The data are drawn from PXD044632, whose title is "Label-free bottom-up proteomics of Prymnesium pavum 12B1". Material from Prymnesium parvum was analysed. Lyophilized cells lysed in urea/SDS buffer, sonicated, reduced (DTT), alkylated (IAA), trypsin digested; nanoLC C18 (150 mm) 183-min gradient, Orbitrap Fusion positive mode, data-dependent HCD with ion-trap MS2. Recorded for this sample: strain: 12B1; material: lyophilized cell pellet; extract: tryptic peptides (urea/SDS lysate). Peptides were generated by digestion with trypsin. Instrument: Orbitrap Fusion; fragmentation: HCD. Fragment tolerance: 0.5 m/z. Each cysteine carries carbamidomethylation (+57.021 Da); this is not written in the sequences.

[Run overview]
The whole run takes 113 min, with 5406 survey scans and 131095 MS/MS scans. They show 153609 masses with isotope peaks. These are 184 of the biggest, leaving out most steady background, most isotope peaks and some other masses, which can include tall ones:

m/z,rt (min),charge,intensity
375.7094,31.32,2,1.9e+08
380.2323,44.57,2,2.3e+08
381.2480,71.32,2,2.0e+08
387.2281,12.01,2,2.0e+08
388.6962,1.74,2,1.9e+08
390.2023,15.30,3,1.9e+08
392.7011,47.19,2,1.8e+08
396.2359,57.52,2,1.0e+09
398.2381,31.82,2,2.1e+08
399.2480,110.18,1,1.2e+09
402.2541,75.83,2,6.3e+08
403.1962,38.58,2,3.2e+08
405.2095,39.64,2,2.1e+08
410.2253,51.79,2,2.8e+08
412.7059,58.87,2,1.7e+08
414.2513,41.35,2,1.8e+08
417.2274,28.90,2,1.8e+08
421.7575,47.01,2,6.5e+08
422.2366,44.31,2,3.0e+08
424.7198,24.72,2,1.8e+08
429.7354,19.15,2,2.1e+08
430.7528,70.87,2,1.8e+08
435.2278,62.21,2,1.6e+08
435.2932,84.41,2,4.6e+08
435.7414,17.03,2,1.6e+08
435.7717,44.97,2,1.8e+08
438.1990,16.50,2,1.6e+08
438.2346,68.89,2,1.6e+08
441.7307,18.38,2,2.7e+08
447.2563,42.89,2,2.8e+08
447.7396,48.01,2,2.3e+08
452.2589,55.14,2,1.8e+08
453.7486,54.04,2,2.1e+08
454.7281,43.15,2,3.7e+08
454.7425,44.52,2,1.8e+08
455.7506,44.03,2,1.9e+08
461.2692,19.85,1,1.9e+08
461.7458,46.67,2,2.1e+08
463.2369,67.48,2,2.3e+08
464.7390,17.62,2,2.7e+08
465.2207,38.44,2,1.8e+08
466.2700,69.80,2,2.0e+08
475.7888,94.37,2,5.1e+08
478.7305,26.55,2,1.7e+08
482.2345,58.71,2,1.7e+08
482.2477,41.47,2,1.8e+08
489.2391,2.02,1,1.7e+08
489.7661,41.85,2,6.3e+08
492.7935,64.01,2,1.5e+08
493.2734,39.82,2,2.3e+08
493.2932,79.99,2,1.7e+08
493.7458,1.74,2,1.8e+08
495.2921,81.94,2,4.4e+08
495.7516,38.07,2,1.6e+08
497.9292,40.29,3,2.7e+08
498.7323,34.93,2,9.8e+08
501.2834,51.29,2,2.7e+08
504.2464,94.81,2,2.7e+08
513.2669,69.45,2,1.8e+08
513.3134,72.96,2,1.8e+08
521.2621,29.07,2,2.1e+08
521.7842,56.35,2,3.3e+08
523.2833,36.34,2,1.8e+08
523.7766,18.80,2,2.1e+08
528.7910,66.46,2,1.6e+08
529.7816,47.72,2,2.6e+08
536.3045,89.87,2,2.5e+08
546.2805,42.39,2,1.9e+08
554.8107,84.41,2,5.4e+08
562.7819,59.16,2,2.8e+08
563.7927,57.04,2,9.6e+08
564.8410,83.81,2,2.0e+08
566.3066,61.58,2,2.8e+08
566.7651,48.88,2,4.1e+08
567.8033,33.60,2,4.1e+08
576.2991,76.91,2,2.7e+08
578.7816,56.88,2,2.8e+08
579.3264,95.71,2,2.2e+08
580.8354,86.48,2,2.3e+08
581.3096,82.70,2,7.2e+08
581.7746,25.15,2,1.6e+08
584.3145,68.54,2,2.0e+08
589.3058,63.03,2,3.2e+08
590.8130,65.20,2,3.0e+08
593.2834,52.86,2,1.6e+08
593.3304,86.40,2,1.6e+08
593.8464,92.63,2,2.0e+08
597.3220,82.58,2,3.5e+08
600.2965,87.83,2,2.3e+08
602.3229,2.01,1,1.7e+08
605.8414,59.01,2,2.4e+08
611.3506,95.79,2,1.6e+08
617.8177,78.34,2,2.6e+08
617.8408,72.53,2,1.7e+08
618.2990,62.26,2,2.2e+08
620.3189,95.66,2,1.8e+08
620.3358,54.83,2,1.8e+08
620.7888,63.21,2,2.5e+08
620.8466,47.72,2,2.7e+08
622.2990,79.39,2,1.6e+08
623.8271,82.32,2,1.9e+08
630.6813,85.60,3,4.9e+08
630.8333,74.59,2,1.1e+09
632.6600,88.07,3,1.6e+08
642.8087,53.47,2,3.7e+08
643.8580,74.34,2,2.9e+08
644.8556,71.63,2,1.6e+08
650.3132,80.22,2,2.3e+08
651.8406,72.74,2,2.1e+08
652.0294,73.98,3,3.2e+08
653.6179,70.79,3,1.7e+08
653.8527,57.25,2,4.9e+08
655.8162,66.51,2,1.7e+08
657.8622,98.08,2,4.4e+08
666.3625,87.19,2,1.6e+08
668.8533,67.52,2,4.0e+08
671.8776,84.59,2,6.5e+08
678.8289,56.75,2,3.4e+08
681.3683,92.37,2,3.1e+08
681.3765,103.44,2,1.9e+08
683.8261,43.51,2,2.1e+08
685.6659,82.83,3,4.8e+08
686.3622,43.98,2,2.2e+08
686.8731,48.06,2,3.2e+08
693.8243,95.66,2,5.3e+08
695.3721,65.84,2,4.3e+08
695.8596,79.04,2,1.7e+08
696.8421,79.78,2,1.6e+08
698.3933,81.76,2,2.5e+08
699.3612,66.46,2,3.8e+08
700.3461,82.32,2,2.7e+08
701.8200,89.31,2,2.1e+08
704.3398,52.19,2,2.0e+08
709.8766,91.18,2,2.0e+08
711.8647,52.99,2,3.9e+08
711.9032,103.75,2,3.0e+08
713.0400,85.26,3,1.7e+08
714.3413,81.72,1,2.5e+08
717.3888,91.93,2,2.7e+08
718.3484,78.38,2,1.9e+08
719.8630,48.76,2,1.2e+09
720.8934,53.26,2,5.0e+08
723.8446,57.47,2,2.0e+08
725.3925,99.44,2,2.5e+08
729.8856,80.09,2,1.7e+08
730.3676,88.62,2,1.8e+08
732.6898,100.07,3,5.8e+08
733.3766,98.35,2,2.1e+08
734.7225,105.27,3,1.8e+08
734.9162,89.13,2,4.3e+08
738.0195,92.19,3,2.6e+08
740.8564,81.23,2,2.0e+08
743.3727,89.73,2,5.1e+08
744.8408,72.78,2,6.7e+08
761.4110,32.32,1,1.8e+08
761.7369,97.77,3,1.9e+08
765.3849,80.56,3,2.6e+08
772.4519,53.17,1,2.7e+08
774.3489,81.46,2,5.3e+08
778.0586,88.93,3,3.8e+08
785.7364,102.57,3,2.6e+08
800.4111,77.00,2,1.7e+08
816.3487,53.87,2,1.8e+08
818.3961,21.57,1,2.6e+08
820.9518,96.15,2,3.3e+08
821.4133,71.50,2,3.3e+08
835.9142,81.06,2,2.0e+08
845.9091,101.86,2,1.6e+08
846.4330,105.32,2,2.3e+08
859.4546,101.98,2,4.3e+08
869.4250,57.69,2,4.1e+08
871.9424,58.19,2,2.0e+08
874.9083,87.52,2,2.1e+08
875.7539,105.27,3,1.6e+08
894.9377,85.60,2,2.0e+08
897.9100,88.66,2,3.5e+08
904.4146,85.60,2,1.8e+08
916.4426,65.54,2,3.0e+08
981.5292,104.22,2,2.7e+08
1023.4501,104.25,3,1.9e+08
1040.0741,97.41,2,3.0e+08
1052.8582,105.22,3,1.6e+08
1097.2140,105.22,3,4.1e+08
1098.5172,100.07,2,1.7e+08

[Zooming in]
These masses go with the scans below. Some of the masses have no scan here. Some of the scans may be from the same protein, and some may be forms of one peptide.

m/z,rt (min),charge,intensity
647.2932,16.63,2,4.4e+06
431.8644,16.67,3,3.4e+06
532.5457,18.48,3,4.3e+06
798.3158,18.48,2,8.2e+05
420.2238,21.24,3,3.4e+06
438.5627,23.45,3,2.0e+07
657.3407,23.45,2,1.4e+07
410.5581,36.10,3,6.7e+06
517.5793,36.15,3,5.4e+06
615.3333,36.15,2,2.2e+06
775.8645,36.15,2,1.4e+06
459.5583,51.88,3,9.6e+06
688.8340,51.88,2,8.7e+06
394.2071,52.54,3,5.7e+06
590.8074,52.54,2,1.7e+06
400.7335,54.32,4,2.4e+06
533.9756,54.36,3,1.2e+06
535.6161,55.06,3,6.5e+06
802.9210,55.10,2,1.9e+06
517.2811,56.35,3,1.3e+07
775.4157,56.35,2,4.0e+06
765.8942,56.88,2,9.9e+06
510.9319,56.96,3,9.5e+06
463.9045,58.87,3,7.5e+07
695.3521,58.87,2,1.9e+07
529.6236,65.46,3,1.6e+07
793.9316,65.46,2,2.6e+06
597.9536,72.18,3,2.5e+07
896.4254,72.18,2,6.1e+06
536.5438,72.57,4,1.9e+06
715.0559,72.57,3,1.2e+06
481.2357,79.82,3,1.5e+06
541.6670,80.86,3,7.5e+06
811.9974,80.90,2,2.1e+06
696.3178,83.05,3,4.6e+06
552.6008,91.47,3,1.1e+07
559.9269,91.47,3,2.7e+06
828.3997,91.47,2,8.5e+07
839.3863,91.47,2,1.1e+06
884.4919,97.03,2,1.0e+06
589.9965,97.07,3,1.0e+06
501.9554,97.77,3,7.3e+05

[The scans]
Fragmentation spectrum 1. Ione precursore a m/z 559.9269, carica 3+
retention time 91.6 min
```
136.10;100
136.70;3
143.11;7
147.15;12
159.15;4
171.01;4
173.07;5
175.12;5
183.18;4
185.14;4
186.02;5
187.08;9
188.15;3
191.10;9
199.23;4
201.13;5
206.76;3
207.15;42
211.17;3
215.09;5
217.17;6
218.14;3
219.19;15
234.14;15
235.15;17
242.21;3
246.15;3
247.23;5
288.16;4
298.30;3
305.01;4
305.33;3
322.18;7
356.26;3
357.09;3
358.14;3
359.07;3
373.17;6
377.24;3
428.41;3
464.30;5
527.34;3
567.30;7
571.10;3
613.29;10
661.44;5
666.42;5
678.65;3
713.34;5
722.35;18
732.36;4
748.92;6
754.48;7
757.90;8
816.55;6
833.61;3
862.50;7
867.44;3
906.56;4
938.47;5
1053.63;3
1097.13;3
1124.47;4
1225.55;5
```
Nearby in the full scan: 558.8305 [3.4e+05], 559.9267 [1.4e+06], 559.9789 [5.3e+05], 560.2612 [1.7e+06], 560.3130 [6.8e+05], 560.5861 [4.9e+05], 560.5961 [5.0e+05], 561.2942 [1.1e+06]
Fragment annotation: 136.10 (imm Y), 147.15 (y1), 207.15 (a2), 234.14 (y2), 235.15 (b2), 288.16 (y3-NH3), 305.33 (y3), 322.18 (b3), 527.34 (y10 2+), 613.29 (y12 2+), 722.35 (y14 2+ or b7-H2O), 754.48 (y7), 867.44 (y8), 938.47 (y9), 1053.63 (y10), 1225.55 (y12)
Top hit: YASMTADAIANELASK with a sodium ion in place of a proton (+21.982 Da); the site is not settled, 0.90

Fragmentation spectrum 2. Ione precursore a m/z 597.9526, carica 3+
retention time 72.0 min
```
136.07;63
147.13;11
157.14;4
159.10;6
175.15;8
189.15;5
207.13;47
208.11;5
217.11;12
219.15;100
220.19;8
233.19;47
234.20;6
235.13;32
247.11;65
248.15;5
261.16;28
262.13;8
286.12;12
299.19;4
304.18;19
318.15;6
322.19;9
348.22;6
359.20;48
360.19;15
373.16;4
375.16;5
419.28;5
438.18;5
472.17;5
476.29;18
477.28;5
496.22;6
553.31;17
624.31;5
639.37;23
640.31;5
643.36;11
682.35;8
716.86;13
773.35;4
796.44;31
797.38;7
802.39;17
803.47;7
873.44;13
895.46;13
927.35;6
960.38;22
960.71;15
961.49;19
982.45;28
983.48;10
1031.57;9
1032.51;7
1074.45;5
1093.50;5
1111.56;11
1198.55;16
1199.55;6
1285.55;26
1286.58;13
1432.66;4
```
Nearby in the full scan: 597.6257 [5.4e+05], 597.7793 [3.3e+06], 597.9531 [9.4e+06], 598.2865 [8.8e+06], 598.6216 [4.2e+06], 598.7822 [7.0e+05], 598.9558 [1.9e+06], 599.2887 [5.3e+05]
Fragment annotation: 147.13 (y1), 219.15 (a2), 247.11 (b2), 262.13 (y2), 299.19 (y8 3+), 359.20 (y3), 496.22 (y4), 553.31 (y5), 643.36 (y12 2+), 682.35 (y6), 716.86 (y13 2+), 773.35 (y14 2+), 796.44 (y7), 797.38 (y7 iso1), 895.46 (y8), 982.45 (y9), 983.48 (y9 iso1), 1111.56 (y10), 1198.55 (y11), 1199.55 (y11 iso1), 1285.55 (y12), 1286.58 (y12 iso1), 1432.66 (y13)
Top hit: VFLFSSESVNEGHPDK, 0.99

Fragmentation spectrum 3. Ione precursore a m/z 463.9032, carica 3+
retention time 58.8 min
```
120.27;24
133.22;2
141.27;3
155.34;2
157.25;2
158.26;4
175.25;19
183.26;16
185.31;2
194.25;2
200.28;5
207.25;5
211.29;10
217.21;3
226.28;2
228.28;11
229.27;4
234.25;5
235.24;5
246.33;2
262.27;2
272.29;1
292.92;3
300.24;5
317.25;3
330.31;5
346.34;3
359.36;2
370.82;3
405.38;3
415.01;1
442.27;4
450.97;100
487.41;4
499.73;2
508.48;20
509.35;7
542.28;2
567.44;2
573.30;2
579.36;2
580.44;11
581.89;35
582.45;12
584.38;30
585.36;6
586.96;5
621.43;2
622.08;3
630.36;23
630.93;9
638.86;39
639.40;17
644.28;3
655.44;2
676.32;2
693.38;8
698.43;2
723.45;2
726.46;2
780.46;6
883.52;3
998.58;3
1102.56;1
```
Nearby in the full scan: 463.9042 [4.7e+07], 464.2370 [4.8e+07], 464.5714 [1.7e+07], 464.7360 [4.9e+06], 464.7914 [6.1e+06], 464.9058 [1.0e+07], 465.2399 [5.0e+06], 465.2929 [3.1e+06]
Fragment annotation: 120.27 (imm F), 157.25 (y1-H2O), 158.26 (y1-NH3), 175.25 (y1), 200.28 (a2), 211.29 (b2-NH3), 228.28 (b2), 246.33 (y2), 292.92 (y6 2+), 359.36 (y3), 370.82 (y7 2+), 450.97 (y8 2+), 487.41 (y5), 508.48 (y9 2+), 567.44 (y6-NH3), 581.89 (y10 2+), 584.38 (y6), 585.36 (y6 iso1), 638.86 (y11 2+)
Top hit: LNFDCRPGALAR, 0.99

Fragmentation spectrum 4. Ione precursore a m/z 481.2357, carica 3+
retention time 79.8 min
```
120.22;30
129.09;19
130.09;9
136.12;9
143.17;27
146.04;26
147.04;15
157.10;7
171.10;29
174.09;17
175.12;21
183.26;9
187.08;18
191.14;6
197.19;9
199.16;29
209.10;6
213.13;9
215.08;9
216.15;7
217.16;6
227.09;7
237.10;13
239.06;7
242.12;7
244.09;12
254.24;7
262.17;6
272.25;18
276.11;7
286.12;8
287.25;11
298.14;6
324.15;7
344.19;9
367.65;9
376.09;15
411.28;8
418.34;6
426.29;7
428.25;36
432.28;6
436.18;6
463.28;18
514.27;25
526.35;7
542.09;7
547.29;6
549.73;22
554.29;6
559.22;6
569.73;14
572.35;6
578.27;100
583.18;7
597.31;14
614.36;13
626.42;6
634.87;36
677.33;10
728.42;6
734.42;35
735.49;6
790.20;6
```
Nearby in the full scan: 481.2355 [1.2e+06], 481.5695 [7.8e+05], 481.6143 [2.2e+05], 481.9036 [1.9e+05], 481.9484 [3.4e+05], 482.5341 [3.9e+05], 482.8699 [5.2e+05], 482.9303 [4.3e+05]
Fragment annotation: 120.22 (imm F), 146.04 (a1), 157.10 (y1-H2O), 174.09 (b1), 175.12 (y1), 254.24 (y2-H2O), 272.25 (y2), 287.25 (b2), 344.19 (b3), 376.09 (y6 2+), 411.28 (y3-NH3), 428.25 (y3), 514.27 (y8 2+), 526.35 (y4-NH3), 549.73 (y9 2+), 578.27 (y10 2+), 597.31 (y5-NH3), 614.36 (y5), 734.42 (y6-NH3), 735.49 (y6-NH3 iso1)
Top hit: (+42.01)-MLGAFEHADRPR, 0.99

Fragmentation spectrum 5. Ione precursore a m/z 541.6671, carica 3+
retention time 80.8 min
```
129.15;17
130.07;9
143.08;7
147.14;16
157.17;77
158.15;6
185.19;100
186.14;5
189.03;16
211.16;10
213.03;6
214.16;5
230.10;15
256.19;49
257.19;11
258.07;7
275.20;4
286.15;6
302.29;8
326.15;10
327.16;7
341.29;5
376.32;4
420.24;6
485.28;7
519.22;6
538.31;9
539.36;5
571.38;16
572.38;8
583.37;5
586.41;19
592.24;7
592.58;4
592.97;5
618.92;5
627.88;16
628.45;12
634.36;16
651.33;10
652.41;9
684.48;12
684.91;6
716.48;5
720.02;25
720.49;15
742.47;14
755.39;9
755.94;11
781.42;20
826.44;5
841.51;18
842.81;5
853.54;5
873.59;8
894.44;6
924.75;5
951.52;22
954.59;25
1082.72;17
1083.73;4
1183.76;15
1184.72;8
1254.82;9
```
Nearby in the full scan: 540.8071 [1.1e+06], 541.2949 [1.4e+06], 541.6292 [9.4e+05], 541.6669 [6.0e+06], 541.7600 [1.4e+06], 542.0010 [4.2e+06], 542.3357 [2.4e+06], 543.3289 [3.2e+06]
Fragment annotation: 129.15 (y1-H2O), 147.14 (y1), 157.17 (a2), 185.19 (b2), 256.19 (b3), 275.20 (y2), 326.15 (b7-H2O 2+), 341.29 (a4), 376.32 (y3), 583.37 (y10-H2O 2+), 586.41 (y5), 592.24 (y10 2+), 618.92 (y11-H2O 2+), 627.88 (y11 2+), 684.48 (y12 2+), 720.02 (y13 2+), 742.47 (y6), 755.94 (y14 2+), 841.51 (y7), 954.59 (y8), 1082.72 (y9), 1083.73 (y9 iso1), 1183.76 (y10), 1184.72 (y10 iso1), 1254.82 (y11)
Top hit: IAALATQLVRPLTQK, 0.99

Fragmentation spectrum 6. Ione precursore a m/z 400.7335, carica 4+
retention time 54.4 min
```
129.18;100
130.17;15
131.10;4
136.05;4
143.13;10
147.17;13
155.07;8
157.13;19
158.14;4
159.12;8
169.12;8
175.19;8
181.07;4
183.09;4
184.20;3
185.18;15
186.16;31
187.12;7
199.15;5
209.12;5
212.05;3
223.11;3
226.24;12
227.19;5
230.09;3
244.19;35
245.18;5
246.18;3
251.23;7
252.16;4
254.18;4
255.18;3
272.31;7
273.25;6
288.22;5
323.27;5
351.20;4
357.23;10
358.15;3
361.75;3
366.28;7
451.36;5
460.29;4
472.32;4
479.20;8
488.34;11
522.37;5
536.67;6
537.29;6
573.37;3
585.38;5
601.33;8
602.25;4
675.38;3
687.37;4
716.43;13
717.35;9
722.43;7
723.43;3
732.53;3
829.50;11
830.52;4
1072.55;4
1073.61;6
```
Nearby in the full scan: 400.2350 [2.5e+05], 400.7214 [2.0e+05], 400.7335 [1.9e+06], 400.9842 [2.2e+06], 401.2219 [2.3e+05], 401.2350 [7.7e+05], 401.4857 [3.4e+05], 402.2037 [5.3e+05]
Fragment annotation: 129.18 (y1-H2O), 147.17 (y1), 157.13 (a2), 185.18 (b2), 226.24 (y2-H2O), 244.19 (y2), 357.23 (y3), 358.15 (y3 iso1), 361.75 (y6 2+), 472.32 (y4), 488.34 (y9 2+), 585.38 (y5), 722.43 (y6), 723.43 (y6 iso1), 1072.55 (y10)
Top hit: IAASGKPGPVHLDLPK, 0.99

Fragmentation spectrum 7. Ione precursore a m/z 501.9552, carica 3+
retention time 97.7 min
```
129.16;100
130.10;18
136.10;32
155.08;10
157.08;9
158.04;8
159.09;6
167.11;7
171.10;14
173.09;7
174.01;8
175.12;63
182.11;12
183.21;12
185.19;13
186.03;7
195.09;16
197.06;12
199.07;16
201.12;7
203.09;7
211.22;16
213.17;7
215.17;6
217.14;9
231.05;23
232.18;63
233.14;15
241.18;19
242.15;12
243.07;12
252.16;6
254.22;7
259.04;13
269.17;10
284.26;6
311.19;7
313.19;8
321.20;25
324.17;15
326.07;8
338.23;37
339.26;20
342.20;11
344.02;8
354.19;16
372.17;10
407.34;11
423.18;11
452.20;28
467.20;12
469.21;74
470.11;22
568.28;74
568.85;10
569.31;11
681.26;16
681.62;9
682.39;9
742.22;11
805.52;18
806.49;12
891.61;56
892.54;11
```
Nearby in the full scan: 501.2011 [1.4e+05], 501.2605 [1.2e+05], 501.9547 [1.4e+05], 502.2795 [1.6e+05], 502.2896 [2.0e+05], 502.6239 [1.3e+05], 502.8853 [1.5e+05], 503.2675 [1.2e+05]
Fragment annotation: 136.10 (imm Y), 157.08 (y1-H2O), 175.12 (y1), 231.05 (a2), 259.04 (b2), 321.20 (y2-NH3), 338.23 (y2), 354.19 (b3-H2O), 372.17 (b3), 452.20 (y3-NH3), 467.20 (b4-H2O), 469.21 (y3), 470.11 (y3 iso1), 568.28 (y4), 681.26 (y5), 805.52 (b7-H2O), 806.49 (b7-H2O iso1), 891.61 (y7), 892.54 (y7 iso1)
Top hit: EELLKPLLVMYR, 0.99

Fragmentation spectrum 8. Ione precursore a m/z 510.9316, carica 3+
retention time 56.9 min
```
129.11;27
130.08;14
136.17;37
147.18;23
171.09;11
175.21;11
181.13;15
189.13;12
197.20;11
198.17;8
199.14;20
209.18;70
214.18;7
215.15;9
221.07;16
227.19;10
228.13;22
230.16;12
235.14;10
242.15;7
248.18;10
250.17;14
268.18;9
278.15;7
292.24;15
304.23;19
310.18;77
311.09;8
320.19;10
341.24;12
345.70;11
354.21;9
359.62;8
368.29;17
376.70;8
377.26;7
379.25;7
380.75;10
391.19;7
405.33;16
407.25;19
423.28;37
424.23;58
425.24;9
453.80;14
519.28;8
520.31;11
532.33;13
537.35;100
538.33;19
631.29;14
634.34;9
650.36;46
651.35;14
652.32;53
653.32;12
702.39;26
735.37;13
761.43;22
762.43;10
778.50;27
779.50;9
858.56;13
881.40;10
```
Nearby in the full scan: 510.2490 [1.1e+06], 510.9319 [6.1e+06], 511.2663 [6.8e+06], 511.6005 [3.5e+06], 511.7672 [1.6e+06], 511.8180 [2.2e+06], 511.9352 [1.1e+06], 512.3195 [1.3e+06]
Fragment annotation: 129.11 (y1-H2O), 136.17 (imm Y), 147.18 (y1), 181.13 (a2), 209.18 (b2), 292.24 (y2-H2O or b3-H2O), 310.18 (y2 or b3), 377.26 (b7 2+), 407.25 (y3-NH3), 423.28 (b4), 424.23 (y3), 425.24 (y3 iso1), 520.31 (b5-NH3 or y4-NH3), 537.35 (y4 or b5), 634.34 (b6-H2O), 650.36 (y5), 651.35 (y5 iso1), 652.32 (b6), 653.32 (b6 iso1), 735.37 (b7-H2O), 761.43 (y6-NH3), 762.43 (y6-NH3 iso1), 778.50 (y6), 779.50 (y6 iso1), 881.40 (b8)
Top hit: HATLNDTQIINYK, 0.99

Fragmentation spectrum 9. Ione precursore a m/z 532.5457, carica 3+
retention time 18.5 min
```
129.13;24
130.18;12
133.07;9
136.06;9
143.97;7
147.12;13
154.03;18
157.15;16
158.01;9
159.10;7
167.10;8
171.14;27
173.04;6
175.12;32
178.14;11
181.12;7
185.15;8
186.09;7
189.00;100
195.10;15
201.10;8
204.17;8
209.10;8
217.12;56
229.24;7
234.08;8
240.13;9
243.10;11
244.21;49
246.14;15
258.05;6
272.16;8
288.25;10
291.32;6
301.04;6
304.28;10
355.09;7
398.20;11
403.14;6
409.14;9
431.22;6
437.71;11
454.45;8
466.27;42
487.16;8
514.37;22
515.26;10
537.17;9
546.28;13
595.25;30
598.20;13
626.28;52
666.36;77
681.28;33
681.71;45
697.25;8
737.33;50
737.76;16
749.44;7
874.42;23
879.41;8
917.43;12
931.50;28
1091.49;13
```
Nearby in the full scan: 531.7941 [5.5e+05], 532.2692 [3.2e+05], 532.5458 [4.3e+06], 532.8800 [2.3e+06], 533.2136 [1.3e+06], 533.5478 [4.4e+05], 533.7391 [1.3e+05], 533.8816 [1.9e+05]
Fragment annotation: 136.06 (imm Y), 157.15 (y1-H2O), 175.12 (y1), 189.00 (a2), 217.12 (b2), 229.24 (y2-NH3), 246.14 (y2), 409.14 (y3), 437.71 (y8 2+), 466.27 (y4), 487.16 (b4-H2O), 546.28 (y10 2+), 595.25 (y5), 626.28 (y11 2+), 666.36 (y6), 681.28 (y12-H2O 2+), 737.33 (y7), 874.42 (y8), 931.50 (y9), 1091.49 (y10)
Top hit: SEQCCGHAAEGYAR, 0.99

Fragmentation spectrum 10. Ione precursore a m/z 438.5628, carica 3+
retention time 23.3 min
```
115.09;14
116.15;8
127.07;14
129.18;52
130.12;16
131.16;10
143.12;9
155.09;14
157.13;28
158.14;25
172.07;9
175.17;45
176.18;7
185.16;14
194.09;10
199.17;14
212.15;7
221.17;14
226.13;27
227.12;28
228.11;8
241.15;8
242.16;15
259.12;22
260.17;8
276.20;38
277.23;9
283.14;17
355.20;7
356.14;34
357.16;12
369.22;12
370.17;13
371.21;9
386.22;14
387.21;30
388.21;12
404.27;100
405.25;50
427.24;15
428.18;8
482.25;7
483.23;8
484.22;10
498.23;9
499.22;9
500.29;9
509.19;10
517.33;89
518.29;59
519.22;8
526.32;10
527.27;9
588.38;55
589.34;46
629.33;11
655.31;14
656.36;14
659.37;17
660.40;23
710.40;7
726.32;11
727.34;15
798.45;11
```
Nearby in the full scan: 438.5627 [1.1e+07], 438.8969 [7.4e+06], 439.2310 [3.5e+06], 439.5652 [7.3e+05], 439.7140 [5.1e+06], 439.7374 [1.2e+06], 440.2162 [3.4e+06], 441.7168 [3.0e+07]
Fragment annotation: 155.09 (b2-NH3), 157.13 (y1-H2O), 172.07 (b2), 175.17 (y1), 199.17 (b4 2+), 259.12 (y2-NH3 or y4 2+), 276.20 (y2), 283.14 (b3-NH3), 369.22 (a4), 387.21 (y3-NH3), 404.27 (y3), 500.29 (y4-NH3), 517.33 (y4), 526.32 (b5), 588.38 (y5), 655.31 (b6), 659.37 (y6), 726.32 (b7)
Top hit: GNKPEEAALQTR, 0.99

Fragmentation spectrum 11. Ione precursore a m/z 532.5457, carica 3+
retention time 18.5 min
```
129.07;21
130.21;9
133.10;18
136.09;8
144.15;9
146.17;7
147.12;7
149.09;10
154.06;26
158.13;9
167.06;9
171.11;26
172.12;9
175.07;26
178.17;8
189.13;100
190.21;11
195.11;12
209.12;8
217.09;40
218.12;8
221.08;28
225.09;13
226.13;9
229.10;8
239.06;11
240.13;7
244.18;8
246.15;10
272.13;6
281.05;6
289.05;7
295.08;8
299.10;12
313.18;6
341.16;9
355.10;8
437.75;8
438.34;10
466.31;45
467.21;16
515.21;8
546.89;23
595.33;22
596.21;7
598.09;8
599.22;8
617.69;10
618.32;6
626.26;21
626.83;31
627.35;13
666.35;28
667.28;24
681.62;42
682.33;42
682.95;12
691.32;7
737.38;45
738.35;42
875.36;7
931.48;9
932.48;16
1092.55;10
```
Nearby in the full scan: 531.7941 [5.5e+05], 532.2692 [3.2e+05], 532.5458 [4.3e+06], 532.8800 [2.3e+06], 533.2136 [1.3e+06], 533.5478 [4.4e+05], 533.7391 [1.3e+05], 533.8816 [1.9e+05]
Same precursor as scan 9 and at about the same time. Recurring here: that scan's y1, y2, y5, y6, y7, y8 2+, y9 and y11 2+.
Fragment annotation: 136.09 (imm Y), 158.13 (y1-NH3), 175.07 (y1), 189.13 (a2), 217.09 (b2), 229.10 (y2-NH3), 246.15 (y2), 437.75 (y8 2+), 466.31 (y4 or y9 2+), 595.33 (y5), 596.21 (y5 iso1), 626.26 (y11 2+), 666.35 (y6), 737.38 (y7), 931.48 (y9)
Top hit: SEQCCGHAAEGYAR, 0.99

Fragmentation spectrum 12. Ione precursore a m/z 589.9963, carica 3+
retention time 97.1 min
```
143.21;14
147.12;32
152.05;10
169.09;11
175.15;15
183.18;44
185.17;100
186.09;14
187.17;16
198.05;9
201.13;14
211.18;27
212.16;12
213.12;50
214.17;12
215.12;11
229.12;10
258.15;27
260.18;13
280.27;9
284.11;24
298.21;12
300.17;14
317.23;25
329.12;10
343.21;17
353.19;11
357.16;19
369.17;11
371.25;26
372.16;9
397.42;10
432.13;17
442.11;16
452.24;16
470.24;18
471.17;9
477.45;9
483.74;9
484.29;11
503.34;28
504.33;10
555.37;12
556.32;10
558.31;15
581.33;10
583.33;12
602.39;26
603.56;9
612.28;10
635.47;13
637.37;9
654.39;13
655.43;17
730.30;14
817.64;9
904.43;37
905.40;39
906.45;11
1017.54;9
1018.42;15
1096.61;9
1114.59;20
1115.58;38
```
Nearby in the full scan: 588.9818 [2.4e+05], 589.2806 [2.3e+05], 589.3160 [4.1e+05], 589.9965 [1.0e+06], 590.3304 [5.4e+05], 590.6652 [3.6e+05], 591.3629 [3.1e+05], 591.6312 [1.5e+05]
Fragment annotation: 147.12 (y1), 185.17 (a2), 213.12 (b2), 260.18 (y2), 284.11 (b3), 300.17 (y3-NH3), 317.23 (y3), 432.13 (y4), 452.24 (b5-H2O), 470.24 (b5), 503.34 (y5), 504.33 (y5 iso1), 555.37 (a6), 558.31 (y11 2+), 583.33 (b6), 602.39 (y6), 603.56 (y6 iso1), 654.39 (b7), 730.30 (y7), 904.43 (y9), 1017.54 (y10), 1114.59 (y11)
Top hit: LVAADIAPLSSQVADGLK, 0.99

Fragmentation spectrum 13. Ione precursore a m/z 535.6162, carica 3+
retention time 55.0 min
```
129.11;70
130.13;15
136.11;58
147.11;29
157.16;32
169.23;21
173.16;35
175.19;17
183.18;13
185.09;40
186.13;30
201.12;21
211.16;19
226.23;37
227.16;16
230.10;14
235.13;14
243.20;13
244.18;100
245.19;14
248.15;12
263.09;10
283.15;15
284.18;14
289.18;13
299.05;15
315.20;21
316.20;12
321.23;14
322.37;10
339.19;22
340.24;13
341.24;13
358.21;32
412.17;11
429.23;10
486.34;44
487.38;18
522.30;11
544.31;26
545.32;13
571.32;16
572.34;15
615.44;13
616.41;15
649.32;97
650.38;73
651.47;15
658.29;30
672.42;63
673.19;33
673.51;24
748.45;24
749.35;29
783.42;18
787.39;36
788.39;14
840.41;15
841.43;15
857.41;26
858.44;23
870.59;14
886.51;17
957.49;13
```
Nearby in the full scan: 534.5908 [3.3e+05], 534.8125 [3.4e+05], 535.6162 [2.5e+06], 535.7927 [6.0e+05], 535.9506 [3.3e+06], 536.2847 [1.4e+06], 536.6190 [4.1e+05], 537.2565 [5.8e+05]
Fragment annotation: 129.11 (y1-H2O), 136.11 (imm Y), 147.11 (y1), 226.23 (b2), 244.18 (y2), 315.20 (y3), 321.23 (b3-H2O), 339.19 (b3), 429.23 (y9 2+), 486.34 (b4), 487.38 (b4 iso1), 522.30 (b10-H2O 2+), 544.31 (y5), 615.44 (y6), 649.32 (b5), 672.42 (y7), 748.45 (b6), 783.42 (y8-NH3), 840.41 (y9-NH3), 857.41 (y9)
Top hit: KPIFYVGQGANDAPK, 0.99

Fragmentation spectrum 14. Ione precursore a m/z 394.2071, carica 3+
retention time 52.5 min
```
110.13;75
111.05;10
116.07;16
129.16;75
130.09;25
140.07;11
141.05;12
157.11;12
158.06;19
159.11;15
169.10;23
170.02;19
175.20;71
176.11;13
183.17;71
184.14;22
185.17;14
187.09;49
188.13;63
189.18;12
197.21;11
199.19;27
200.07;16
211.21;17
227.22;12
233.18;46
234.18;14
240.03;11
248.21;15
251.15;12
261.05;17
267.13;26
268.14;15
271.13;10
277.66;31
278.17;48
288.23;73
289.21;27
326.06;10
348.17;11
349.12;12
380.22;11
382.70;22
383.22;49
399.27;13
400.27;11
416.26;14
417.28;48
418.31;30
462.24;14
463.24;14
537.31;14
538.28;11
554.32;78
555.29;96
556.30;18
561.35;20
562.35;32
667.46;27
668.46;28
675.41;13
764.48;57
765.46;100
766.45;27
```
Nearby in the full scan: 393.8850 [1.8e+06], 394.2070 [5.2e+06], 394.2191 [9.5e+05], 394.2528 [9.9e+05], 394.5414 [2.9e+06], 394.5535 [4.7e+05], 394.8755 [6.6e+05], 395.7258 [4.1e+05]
Fragment annotation: 110.13 (imm H), 157.11 (y1-H2O), 175.20 (y1), 233.18 (a2), 261.05 (b2), 277.66 (y4 2+), 288.23 (y2), 382.70 (b7 2+ or y6 2+), 399.27 (b4-H2O or y3-H2O), 417.28 (y3 or b4), 537.31 (y4-NH3), 554.32 (y4), 667.46 (y5), 764.48 (y6)
Top hit: MEGVPLHEIR, 0.99

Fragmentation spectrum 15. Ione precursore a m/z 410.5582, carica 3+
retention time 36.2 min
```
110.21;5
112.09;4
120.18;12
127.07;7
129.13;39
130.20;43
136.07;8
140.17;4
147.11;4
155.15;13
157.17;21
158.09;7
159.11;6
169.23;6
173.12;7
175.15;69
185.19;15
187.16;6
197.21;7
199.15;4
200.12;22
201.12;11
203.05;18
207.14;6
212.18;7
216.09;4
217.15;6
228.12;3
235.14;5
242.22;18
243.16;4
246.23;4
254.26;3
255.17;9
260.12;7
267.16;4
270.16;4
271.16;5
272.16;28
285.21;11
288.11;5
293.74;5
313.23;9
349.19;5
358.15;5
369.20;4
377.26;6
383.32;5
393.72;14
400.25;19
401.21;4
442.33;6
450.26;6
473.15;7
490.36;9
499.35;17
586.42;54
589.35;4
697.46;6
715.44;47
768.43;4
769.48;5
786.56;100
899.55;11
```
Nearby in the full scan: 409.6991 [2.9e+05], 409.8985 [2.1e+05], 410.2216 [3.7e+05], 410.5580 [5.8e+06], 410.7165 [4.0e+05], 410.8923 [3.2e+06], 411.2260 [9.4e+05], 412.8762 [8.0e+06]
Fragment annotation: 157.17 (y1-H2O), 175.15 (y1), 185.19 (b2-H2O), 203.05 (b2), 255.17 (y2-NH3), 260.12 (b3), 272.16 (y2), 293.74 (y5 2+), 313.23 (b4-H2O), 393.72 (y7 2+), 400.25 (y3), 401.21 (y3 iso1), 450.26 (y8 2+), 499.35 (y4), 586.42 (y5), 697.46 (y6-H2O), 715.44 (y6), 768.43 (y7-H2O), 769.48 (y7-NH3), 786.56 (y7), 899.55 (y8)
Top hit: MAGAIAESVKPR, 0.99

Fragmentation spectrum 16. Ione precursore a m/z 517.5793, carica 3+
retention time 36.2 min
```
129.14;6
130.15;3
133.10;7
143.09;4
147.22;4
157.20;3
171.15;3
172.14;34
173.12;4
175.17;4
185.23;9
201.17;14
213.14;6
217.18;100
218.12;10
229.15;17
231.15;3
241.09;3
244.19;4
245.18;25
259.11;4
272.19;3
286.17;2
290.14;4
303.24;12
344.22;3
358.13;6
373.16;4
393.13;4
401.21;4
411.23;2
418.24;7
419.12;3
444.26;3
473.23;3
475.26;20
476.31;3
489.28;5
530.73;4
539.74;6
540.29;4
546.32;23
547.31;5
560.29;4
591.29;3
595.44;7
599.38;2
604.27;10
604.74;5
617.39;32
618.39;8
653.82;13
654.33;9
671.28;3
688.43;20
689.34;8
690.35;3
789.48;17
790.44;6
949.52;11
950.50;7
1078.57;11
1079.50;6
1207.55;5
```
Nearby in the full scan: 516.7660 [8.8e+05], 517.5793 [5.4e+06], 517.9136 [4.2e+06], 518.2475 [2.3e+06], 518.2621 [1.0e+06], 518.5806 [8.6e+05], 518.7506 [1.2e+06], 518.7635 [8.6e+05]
Fragment annotation: 129.14 (y1-H2O), 147.22 (y1), 217.18 (a2), 245.18 (b2), 303.24 (y2), 344.22 (b3), 418.24 (y3), 473.23 (b4), 475.26 (y4), 476.31 (y4 iso1), 539.74 (y10 2+), 546.32 (y5), 547.31 (y5 iso1), 599.38 (y6-H2O), 604.27 (y11 2+), 617.39 (y6), 618.39 (y6 iso1), 653.82 (y12 2+), 688.43 (y7), 689.34 (y7 iso1), 789.48 (y8), 790.44 (y8 iso1), 949.52 (y9), 950.50 (y9 iso1), 1078.57 (y10), 1079.50 (y10 iso1), 1207.55 (y11)
Top hit: MIVEECTAAAGDRK, 0.99

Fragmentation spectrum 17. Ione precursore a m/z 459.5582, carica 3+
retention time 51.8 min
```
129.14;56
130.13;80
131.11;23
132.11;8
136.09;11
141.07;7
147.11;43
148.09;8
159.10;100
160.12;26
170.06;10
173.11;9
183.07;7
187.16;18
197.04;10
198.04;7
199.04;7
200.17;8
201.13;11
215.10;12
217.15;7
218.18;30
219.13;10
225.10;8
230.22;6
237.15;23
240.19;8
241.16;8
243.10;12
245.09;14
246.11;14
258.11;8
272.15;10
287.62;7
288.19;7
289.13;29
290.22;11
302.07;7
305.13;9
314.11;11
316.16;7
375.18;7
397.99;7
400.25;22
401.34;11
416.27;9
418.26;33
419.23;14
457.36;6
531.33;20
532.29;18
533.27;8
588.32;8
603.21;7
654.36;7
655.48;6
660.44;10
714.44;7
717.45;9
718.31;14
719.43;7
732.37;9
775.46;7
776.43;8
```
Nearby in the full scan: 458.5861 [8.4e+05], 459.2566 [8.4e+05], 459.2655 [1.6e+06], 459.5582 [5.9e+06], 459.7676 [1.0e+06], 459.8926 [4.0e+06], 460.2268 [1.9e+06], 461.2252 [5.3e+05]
Fragment annotation: 129.14 (y1-H2O), 147.11 (y1), 159.10 (imm W), 200.17 (y2-H2O), 201.13 (y2-NH3), 218.18 (y2), 230.22 (a2), 240.19 (b2-H2O), 258.11 (b2), 272.15 (y3-NH3), 289.13 (y3), 400.25 (y4-H2O), 416.27 (b4), 418.26 (y4), 531.33 (y5), 660.44 (y6), 717.45 (b6), 775.46 (y7)
Top hit: KEGTWDEIEAAK, 0.99

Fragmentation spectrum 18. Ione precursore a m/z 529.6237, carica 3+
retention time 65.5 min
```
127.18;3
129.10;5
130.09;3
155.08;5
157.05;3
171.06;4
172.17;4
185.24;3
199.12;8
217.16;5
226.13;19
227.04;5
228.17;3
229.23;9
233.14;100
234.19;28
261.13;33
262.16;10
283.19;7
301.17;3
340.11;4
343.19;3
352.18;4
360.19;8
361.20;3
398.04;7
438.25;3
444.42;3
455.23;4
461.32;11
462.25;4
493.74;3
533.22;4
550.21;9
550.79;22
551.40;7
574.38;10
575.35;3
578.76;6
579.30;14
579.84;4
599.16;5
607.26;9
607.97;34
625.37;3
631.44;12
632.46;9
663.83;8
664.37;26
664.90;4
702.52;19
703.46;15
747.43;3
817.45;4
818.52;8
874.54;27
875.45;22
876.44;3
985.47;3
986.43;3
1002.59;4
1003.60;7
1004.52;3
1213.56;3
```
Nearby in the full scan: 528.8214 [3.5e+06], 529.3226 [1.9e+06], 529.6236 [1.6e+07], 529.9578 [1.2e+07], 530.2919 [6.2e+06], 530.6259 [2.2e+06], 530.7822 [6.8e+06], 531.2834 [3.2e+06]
Fragment annotation: 129.10 (y1-H2O), 233.14 (a2), 261.13 (b2), 343.19 (y3-NH3), 360.19 (y3), 361.20 (y3 iso1), 461.32 (y4), 462.25 (y4 iso1), 550.79 (y11 2+), 574.38 (y5), 575.35 (y5 iso1), 579.30 (y12 2+), 607.26 (y13 2+), 631.44 (y6), 663.83 (y14 2+), 702.52 (y7), 817.45 (y8), 874.54 (y9), 1002.59 (y10), 1213.56 (y13)
Top hit: FIIGGPQGDAGLTGRK, 0.99

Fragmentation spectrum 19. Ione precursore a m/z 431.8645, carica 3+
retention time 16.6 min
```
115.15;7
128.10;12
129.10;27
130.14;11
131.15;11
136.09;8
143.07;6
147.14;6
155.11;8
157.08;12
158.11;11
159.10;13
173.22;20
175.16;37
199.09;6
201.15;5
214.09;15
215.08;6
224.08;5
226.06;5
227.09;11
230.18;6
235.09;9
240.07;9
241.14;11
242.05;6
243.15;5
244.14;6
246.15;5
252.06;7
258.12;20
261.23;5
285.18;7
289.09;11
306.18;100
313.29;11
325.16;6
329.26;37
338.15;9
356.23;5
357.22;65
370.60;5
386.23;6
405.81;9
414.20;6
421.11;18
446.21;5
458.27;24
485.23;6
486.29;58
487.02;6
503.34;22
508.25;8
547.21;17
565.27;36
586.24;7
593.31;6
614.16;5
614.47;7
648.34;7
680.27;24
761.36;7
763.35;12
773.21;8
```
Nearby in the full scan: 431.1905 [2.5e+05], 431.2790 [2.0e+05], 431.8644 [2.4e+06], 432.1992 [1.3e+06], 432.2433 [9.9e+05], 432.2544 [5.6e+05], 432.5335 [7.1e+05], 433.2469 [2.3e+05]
Fragment annotation: 129.10 (a1), 157.08 (y1-H2O), 175.16 (y1), 230.18 (a2), 240.07 (b2-H2O), 241.14 (b2-NH3), 258.12 (b2), 306.18 (y2), 329.26 (a3), 357.22 (b3), 421.11 (y3), 458.27 (a4), 486.29 (b4), 508.25 (y4), 547.21 (y5-H2O), 565.27 (y5), 614.47 (b5), 680.27 (y6)
Top hit: RTVEQDGSDMR, 0.99

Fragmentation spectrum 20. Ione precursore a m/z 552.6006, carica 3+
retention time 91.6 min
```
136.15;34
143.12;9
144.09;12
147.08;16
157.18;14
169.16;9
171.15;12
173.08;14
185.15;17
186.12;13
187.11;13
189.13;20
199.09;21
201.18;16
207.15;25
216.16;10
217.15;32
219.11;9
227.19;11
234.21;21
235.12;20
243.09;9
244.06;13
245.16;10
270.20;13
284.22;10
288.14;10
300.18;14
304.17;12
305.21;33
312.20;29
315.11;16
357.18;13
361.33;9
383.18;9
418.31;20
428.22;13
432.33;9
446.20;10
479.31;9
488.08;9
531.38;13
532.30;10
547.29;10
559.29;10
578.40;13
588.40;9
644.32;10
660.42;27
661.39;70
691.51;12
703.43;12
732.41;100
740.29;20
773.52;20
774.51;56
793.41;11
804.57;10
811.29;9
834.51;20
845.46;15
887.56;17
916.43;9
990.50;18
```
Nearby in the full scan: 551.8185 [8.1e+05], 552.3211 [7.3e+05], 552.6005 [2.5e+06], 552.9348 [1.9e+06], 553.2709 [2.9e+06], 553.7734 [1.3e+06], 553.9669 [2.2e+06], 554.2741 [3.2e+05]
Compared with scan 1, this peptide measures about 21.98 Da lighter. The peaks in common include scan 1's y1, y2 and y3. Moved by the same mass: scan 1's y7 to 732.41, y8 to 845.46, y9 to 916.43.
Fragment annotation: 136.15 (imm Y), 147.08 (y1), 207.15 (a2), 216.16 (y2-H2O), 217.15 (b2-H2O or y2-NH3), 234.21 (y2), 288.14 (y3-NH3), 304.17 (b3-H2O), 305.21 (y3), 418.31 (y4), 547.29 (y5), 644.32 (y6-NH3), 661.39 (y6), 732.41 (y7), 740.29 (b7), 811.29 (b8), 845.46 (y8), 916.43 (y9)
Top hit: YASMTADAIANELASK, 0.99

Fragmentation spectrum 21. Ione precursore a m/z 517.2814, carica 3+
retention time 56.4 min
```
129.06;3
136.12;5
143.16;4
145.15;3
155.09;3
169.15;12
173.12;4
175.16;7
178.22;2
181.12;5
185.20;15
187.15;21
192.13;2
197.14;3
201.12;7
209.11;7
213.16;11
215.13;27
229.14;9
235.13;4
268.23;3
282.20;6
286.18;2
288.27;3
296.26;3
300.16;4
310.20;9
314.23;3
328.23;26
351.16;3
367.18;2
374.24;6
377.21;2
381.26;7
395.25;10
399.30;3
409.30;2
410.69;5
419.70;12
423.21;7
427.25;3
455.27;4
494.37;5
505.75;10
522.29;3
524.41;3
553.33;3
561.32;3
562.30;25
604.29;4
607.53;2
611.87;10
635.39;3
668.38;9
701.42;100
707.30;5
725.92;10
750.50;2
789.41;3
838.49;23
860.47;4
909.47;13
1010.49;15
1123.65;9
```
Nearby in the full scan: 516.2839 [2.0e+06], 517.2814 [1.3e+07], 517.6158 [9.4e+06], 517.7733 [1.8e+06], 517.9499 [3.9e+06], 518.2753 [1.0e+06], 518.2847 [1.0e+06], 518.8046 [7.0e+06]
Fragment annotation: 175.16 (y1), 187.15 (a2), 197.14 (b2-H2O), 215.13 (b2), 286.18 (y2-NH3), 300.16 (a3), 310.20 (b3-H2O), 328.23 (b3), 374.24 (y3), 399.30 (a4), 409.30 (b4-H2O), 419.70 (y7 2+), 427.25 (b4), 455.27 (y8 2+), 505.75 (y9 2+), 524.41 (b10 2+), 562.30 (y10 2+), 604.29 (y5), 611.87 (y11 2+), 668.38 (y12 2+), 701.42 (y6), 725.92 (y13 2+), 838.49 (y7), 909.47 (y8), 1010.49 (y9), 1123.65 (y10)
Top hit: VDLVLTAHPTEAQR, 0.99

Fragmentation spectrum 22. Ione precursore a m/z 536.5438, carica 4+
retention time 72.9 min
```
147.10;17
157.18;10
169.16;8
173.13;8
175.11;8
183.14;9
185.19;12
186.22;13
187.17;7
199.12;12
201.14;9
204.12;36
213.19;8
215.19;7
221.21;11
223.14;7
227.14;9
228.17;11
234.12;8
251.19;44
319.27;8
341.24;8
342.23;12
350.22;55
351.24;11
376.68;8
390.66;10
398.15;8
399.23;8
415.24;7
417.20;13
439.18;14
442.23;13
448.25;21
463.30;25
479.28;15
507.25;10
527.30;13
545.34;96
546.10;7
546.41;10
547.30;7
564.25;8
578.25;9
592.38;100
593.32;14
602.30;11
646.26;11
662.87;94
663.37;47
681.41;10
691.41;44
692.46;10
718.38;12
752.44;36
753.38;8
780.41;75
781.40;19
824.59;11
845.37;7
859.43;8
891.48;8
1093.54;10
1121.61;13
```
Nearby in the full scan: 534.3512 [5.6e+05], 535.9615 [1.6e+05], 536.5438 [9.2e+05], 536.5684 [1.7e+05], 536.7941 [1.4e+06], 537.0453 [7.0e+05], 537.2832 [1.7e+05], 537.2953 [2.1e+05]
Fragment annotation: 147.10 (y1), 186.22 (y2-H2O), 204.12 (y2), 223.14 (a2), 234.12 (b2-NH3), 251.19 (b2), 350.22 (b3), 351.24 (y3), 448.25 (y4), 463.30 (b4), 527.30 (y5-H2O), 545.34 (y5), 592.38 (b5), 593.32 (b5 iso1), 662.87 (y13 2+), 691.41 (b6), 692.46 (b6 iso1)
Top hit: LHVIEVQPGSRPEGVPPFGK, 0.99

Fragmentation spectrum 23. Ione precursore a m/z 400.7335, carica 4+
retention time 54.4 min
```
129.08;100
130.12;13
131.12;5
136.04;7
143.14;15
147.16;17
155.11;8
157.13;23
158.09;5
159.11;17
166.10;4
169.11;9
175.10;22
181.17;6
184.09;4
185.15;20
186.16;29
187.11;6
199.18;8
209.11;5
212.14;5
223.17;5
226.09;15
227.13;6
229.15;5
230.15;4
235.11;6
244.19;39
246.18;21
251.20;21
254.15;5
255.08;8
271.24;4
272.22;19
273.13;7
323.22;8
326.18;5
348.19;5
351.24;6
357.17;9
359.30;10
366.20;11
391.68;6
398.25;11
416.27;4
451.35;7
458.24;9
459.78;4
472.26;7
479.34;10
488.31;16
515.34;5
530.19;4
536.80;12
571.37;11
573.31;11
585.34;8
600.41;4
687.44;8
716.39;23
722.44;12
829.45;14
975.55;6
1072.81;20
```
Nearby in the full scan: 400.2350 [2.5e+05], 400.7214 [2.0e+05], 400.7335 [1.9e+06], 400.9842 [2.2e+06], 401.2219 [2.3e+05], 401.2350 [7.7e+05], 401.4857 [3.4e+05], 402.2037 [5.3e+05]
The same precursor as scan 6 and at about the same time. Recurring here: that scan's b2, y1, y2, y3, y4, y5, y6 and y9 2+.
Fragment annotation: 129.08 (y1-H2O), 147.16 (y1), 157.13 (a2), 185.15 (b2), 226.09 (y2-H2O), 244.19 (y2), 357.17 (y3), 459.78 (y8 2+), 472.26 (y4), 479.34 (y9-H2O 2+ or b15-H2O 3+), 488.31 (y9 2+), 536.80 (y10 2+), 585.34 (y5), 722.44 (y6), 975.55 (y9)
Top hit: IAASGKPGPVHLDLPK, 0.98

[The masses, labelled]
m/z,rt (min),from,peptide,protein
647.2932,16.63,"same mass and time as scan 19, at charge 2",RTVEQDGSDMR,methionine adenosyltransferase (A0AB34J5M7)
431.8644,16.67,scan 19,RTVEQDGSDMR,methionine adenosyltransferase (A0AB34J5M7)
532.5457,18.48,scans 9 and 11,SEQCCGHAAEGYAR,Acetolactate synthase (A0AB34J562)
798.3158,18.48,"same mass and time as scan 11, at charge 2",SEQCCGHAAEGYAR,Acetolactate synthase (A0AB34J562)
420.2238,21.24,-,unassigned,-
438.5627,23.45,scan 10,GNKPEEAALQTR,Clathrin heavy chain linker core motif domain-containing protein (A0AB34J3M4)
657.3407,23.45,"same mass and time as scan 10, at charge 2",GNKPEEAALQTR,Clathrin heavy chain linker core motif domain-containing protein (A0AB34J3M4)
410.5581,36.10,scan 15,MAGAIAESVKPR,Chalcone isomerase domain-containing protein (A0AB34JJA0)
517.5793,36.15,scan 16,MIVEECTAAAGDRK,phosphoenolpyruvate carboxylase (A0AB34IN59)
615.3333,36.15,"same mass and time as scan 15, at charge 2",MAGAIAESVKPR,Chalcone isomerase domain-containing protein (A0AB34JJA0)
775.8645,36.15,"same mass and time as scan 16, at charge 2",MIVEECTAAAGDRK,phosphoenolpyruvate carboxylase (A0AB34IN59)
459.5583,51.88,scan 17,KEGTWDEIEAAK,Glycerol-3-phosphate dehydrogenase [NAD(+)] (A0AB34J9N5)
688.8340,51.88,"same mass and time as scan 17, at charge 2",KEGTWDEIEAAK,Glycerol-3-phosphate dehydrogenase [NAD(+)] (A0AB34J9N5)
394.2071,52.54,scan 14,MEGVPLHEIR,Phospholipase B-like (A0AB34J7W7)
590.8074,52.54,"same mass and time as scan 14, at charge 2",MEGVPLHEIR,Phospholipase B-like (A0AB34J7W7)
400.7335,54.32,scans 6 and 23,IAASGKPGPVHLDLPK,Acetolactate synthase (A0AB34J562)
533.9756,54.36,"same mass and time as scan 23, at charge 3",IAASGKPGPVHLDLPK,Acetolactate synthase (A0AB34J562)
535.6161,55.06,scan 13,KPIFYVGQGANDAPK,Acetolactate synthase (A0AB34J562)
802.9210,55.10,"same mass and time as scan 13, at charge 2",KPIFYVGQGANDAPK,Acetolactate synthase (A0AB34J562)
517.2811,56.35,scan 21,VDLVLTAHPTEAQR,phosphoenolpyruvate carboxylase (A0AB34IN59)
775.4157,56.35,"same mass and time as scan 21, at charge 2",VDLVLTAHPTEAQR,phosphoenolpyruvate carboxylase (A0AB34IN59)
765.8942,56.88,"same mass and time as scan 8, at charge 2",HATLNDTQIINYK,Clathrin heavy chain linker core motif domain-containing protein (A0AB34J3M4)
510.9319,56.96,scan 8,HATLNDTQIINYK,Clathrin heavy chain linker core motif domain-containing protein (A0AB34J3M4)
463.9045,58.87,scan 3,LNFDCRPGALAR,methionine adenosyltransferase (A0AB34J5M7)
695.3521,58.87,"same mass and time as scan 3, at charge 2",LNFDCRPGALAR,methionine adenosyltransferase (A0AB34J5M7)
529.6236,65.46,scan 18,FIIGGPQGDAGLTGRK,methionine adenosyltransferase (A0AB34J5M7)
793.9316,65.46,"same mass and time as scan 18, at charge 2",FIIGGPQGDAGLTGRK,methionine adenosyltransferase (A0AB34J5M7)
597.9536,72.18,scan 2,VFLFSSESVNEGHPDK,methionine adenosyltransferase (A0AB34J5M7)
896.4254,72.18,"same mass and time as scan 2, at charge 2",VFLFSSESVNEGHPDK,methionine adenosyltransferase (A0AB34J5M7)
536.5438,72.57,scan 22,LHVIEVQPGSRPEGVPPFGK,Clathrin heavy chain linker core motif domain-containing protein (A0AB34J3M4)
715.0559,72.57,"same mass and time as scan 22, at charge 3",LHVIEVQPGSRPEGVPPFGK,Clathrin heavy chain linker core motif domain-containing protein (A0AB34J3M4)
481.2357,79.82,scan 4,(+42.01)-MLGAFEHADRPR,Small-subunit processome Utp12 domain-containing protein (A0AB34K097)
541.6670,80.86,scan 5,IAALATQLVRPLTQK,ABC transporter domain-containing protein (A0AB34J0P1)
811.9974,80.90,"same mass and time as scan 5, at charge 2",IAALATQLVRPLTQK,ABC transporter domain-containing protein (A0AB34J0P1)
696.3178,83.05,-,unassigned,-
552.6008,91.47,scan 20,YASMTADAIANELASK,methionine adenosyltransferase (A0AB34J5M7)
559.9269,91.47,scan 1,YASMTADAIANELASK + a sodium ion in place of a proton (+21.982 Da) (site open),methionine adenosyltransferase (A0AB34J5M7)
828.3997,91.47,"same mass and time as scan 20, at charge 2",YASMTADAIANELASK,methionine adenosyltransferase (A0AB34J5M7)
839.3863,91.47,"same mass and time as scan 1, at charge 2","YASMTADAIANELASK, carrying a sodium ion in place of a proton (+21.982 Da) at an undetermined site",methionine adenosyltransferase (A0AB34J5M7)
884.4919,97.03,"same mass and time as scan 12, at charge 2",LVAADIAPLSSQVADGLK,Uncharacterized protein (A0AB34IX83)
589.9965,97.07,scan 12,LVAADIAPLSSQVADGLK,Uncharacterized protein (A0AB34IX83)
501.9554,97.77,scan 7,EELLKPLLVMYR,phosphoenolpyruvate carboxylase (A0AB34IN59)

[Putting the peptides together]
- Scans 1, 2, 3, 18, 19 and 20: 5 peptides of methionine adenosyltransferase (AB1Y20_005107, A0AB34J5M7). These scans cover residues 14-29, 223-233, 292-307, 395-406 and 448-463 of its 473 residues.
- Scans 6, 9, 11, 13 and 23: 3 peptides of Acetolactate synthase (AB1Y20_005076, A0AB34J562). These scans cover residues 89-102, 187-202 and 242-256 of its 621 residues.
- Scans 7, 16 and 21: 3 peptides of phosphoenolpyruvate carboxylase (AB1Y20_013305, A0AB34IN59). These scans cover residues 151-164, 324-337 and 409-420 of its 947 residues.
- Scans 8, 10 and 22: 3 peptides of Clathrin heavy chain linker core motif domain-containing protein (AB1Y20_005213, A0AB34J3M4). These scans cover residues 147-159, 232-251 and 578-589 of its 603 residues.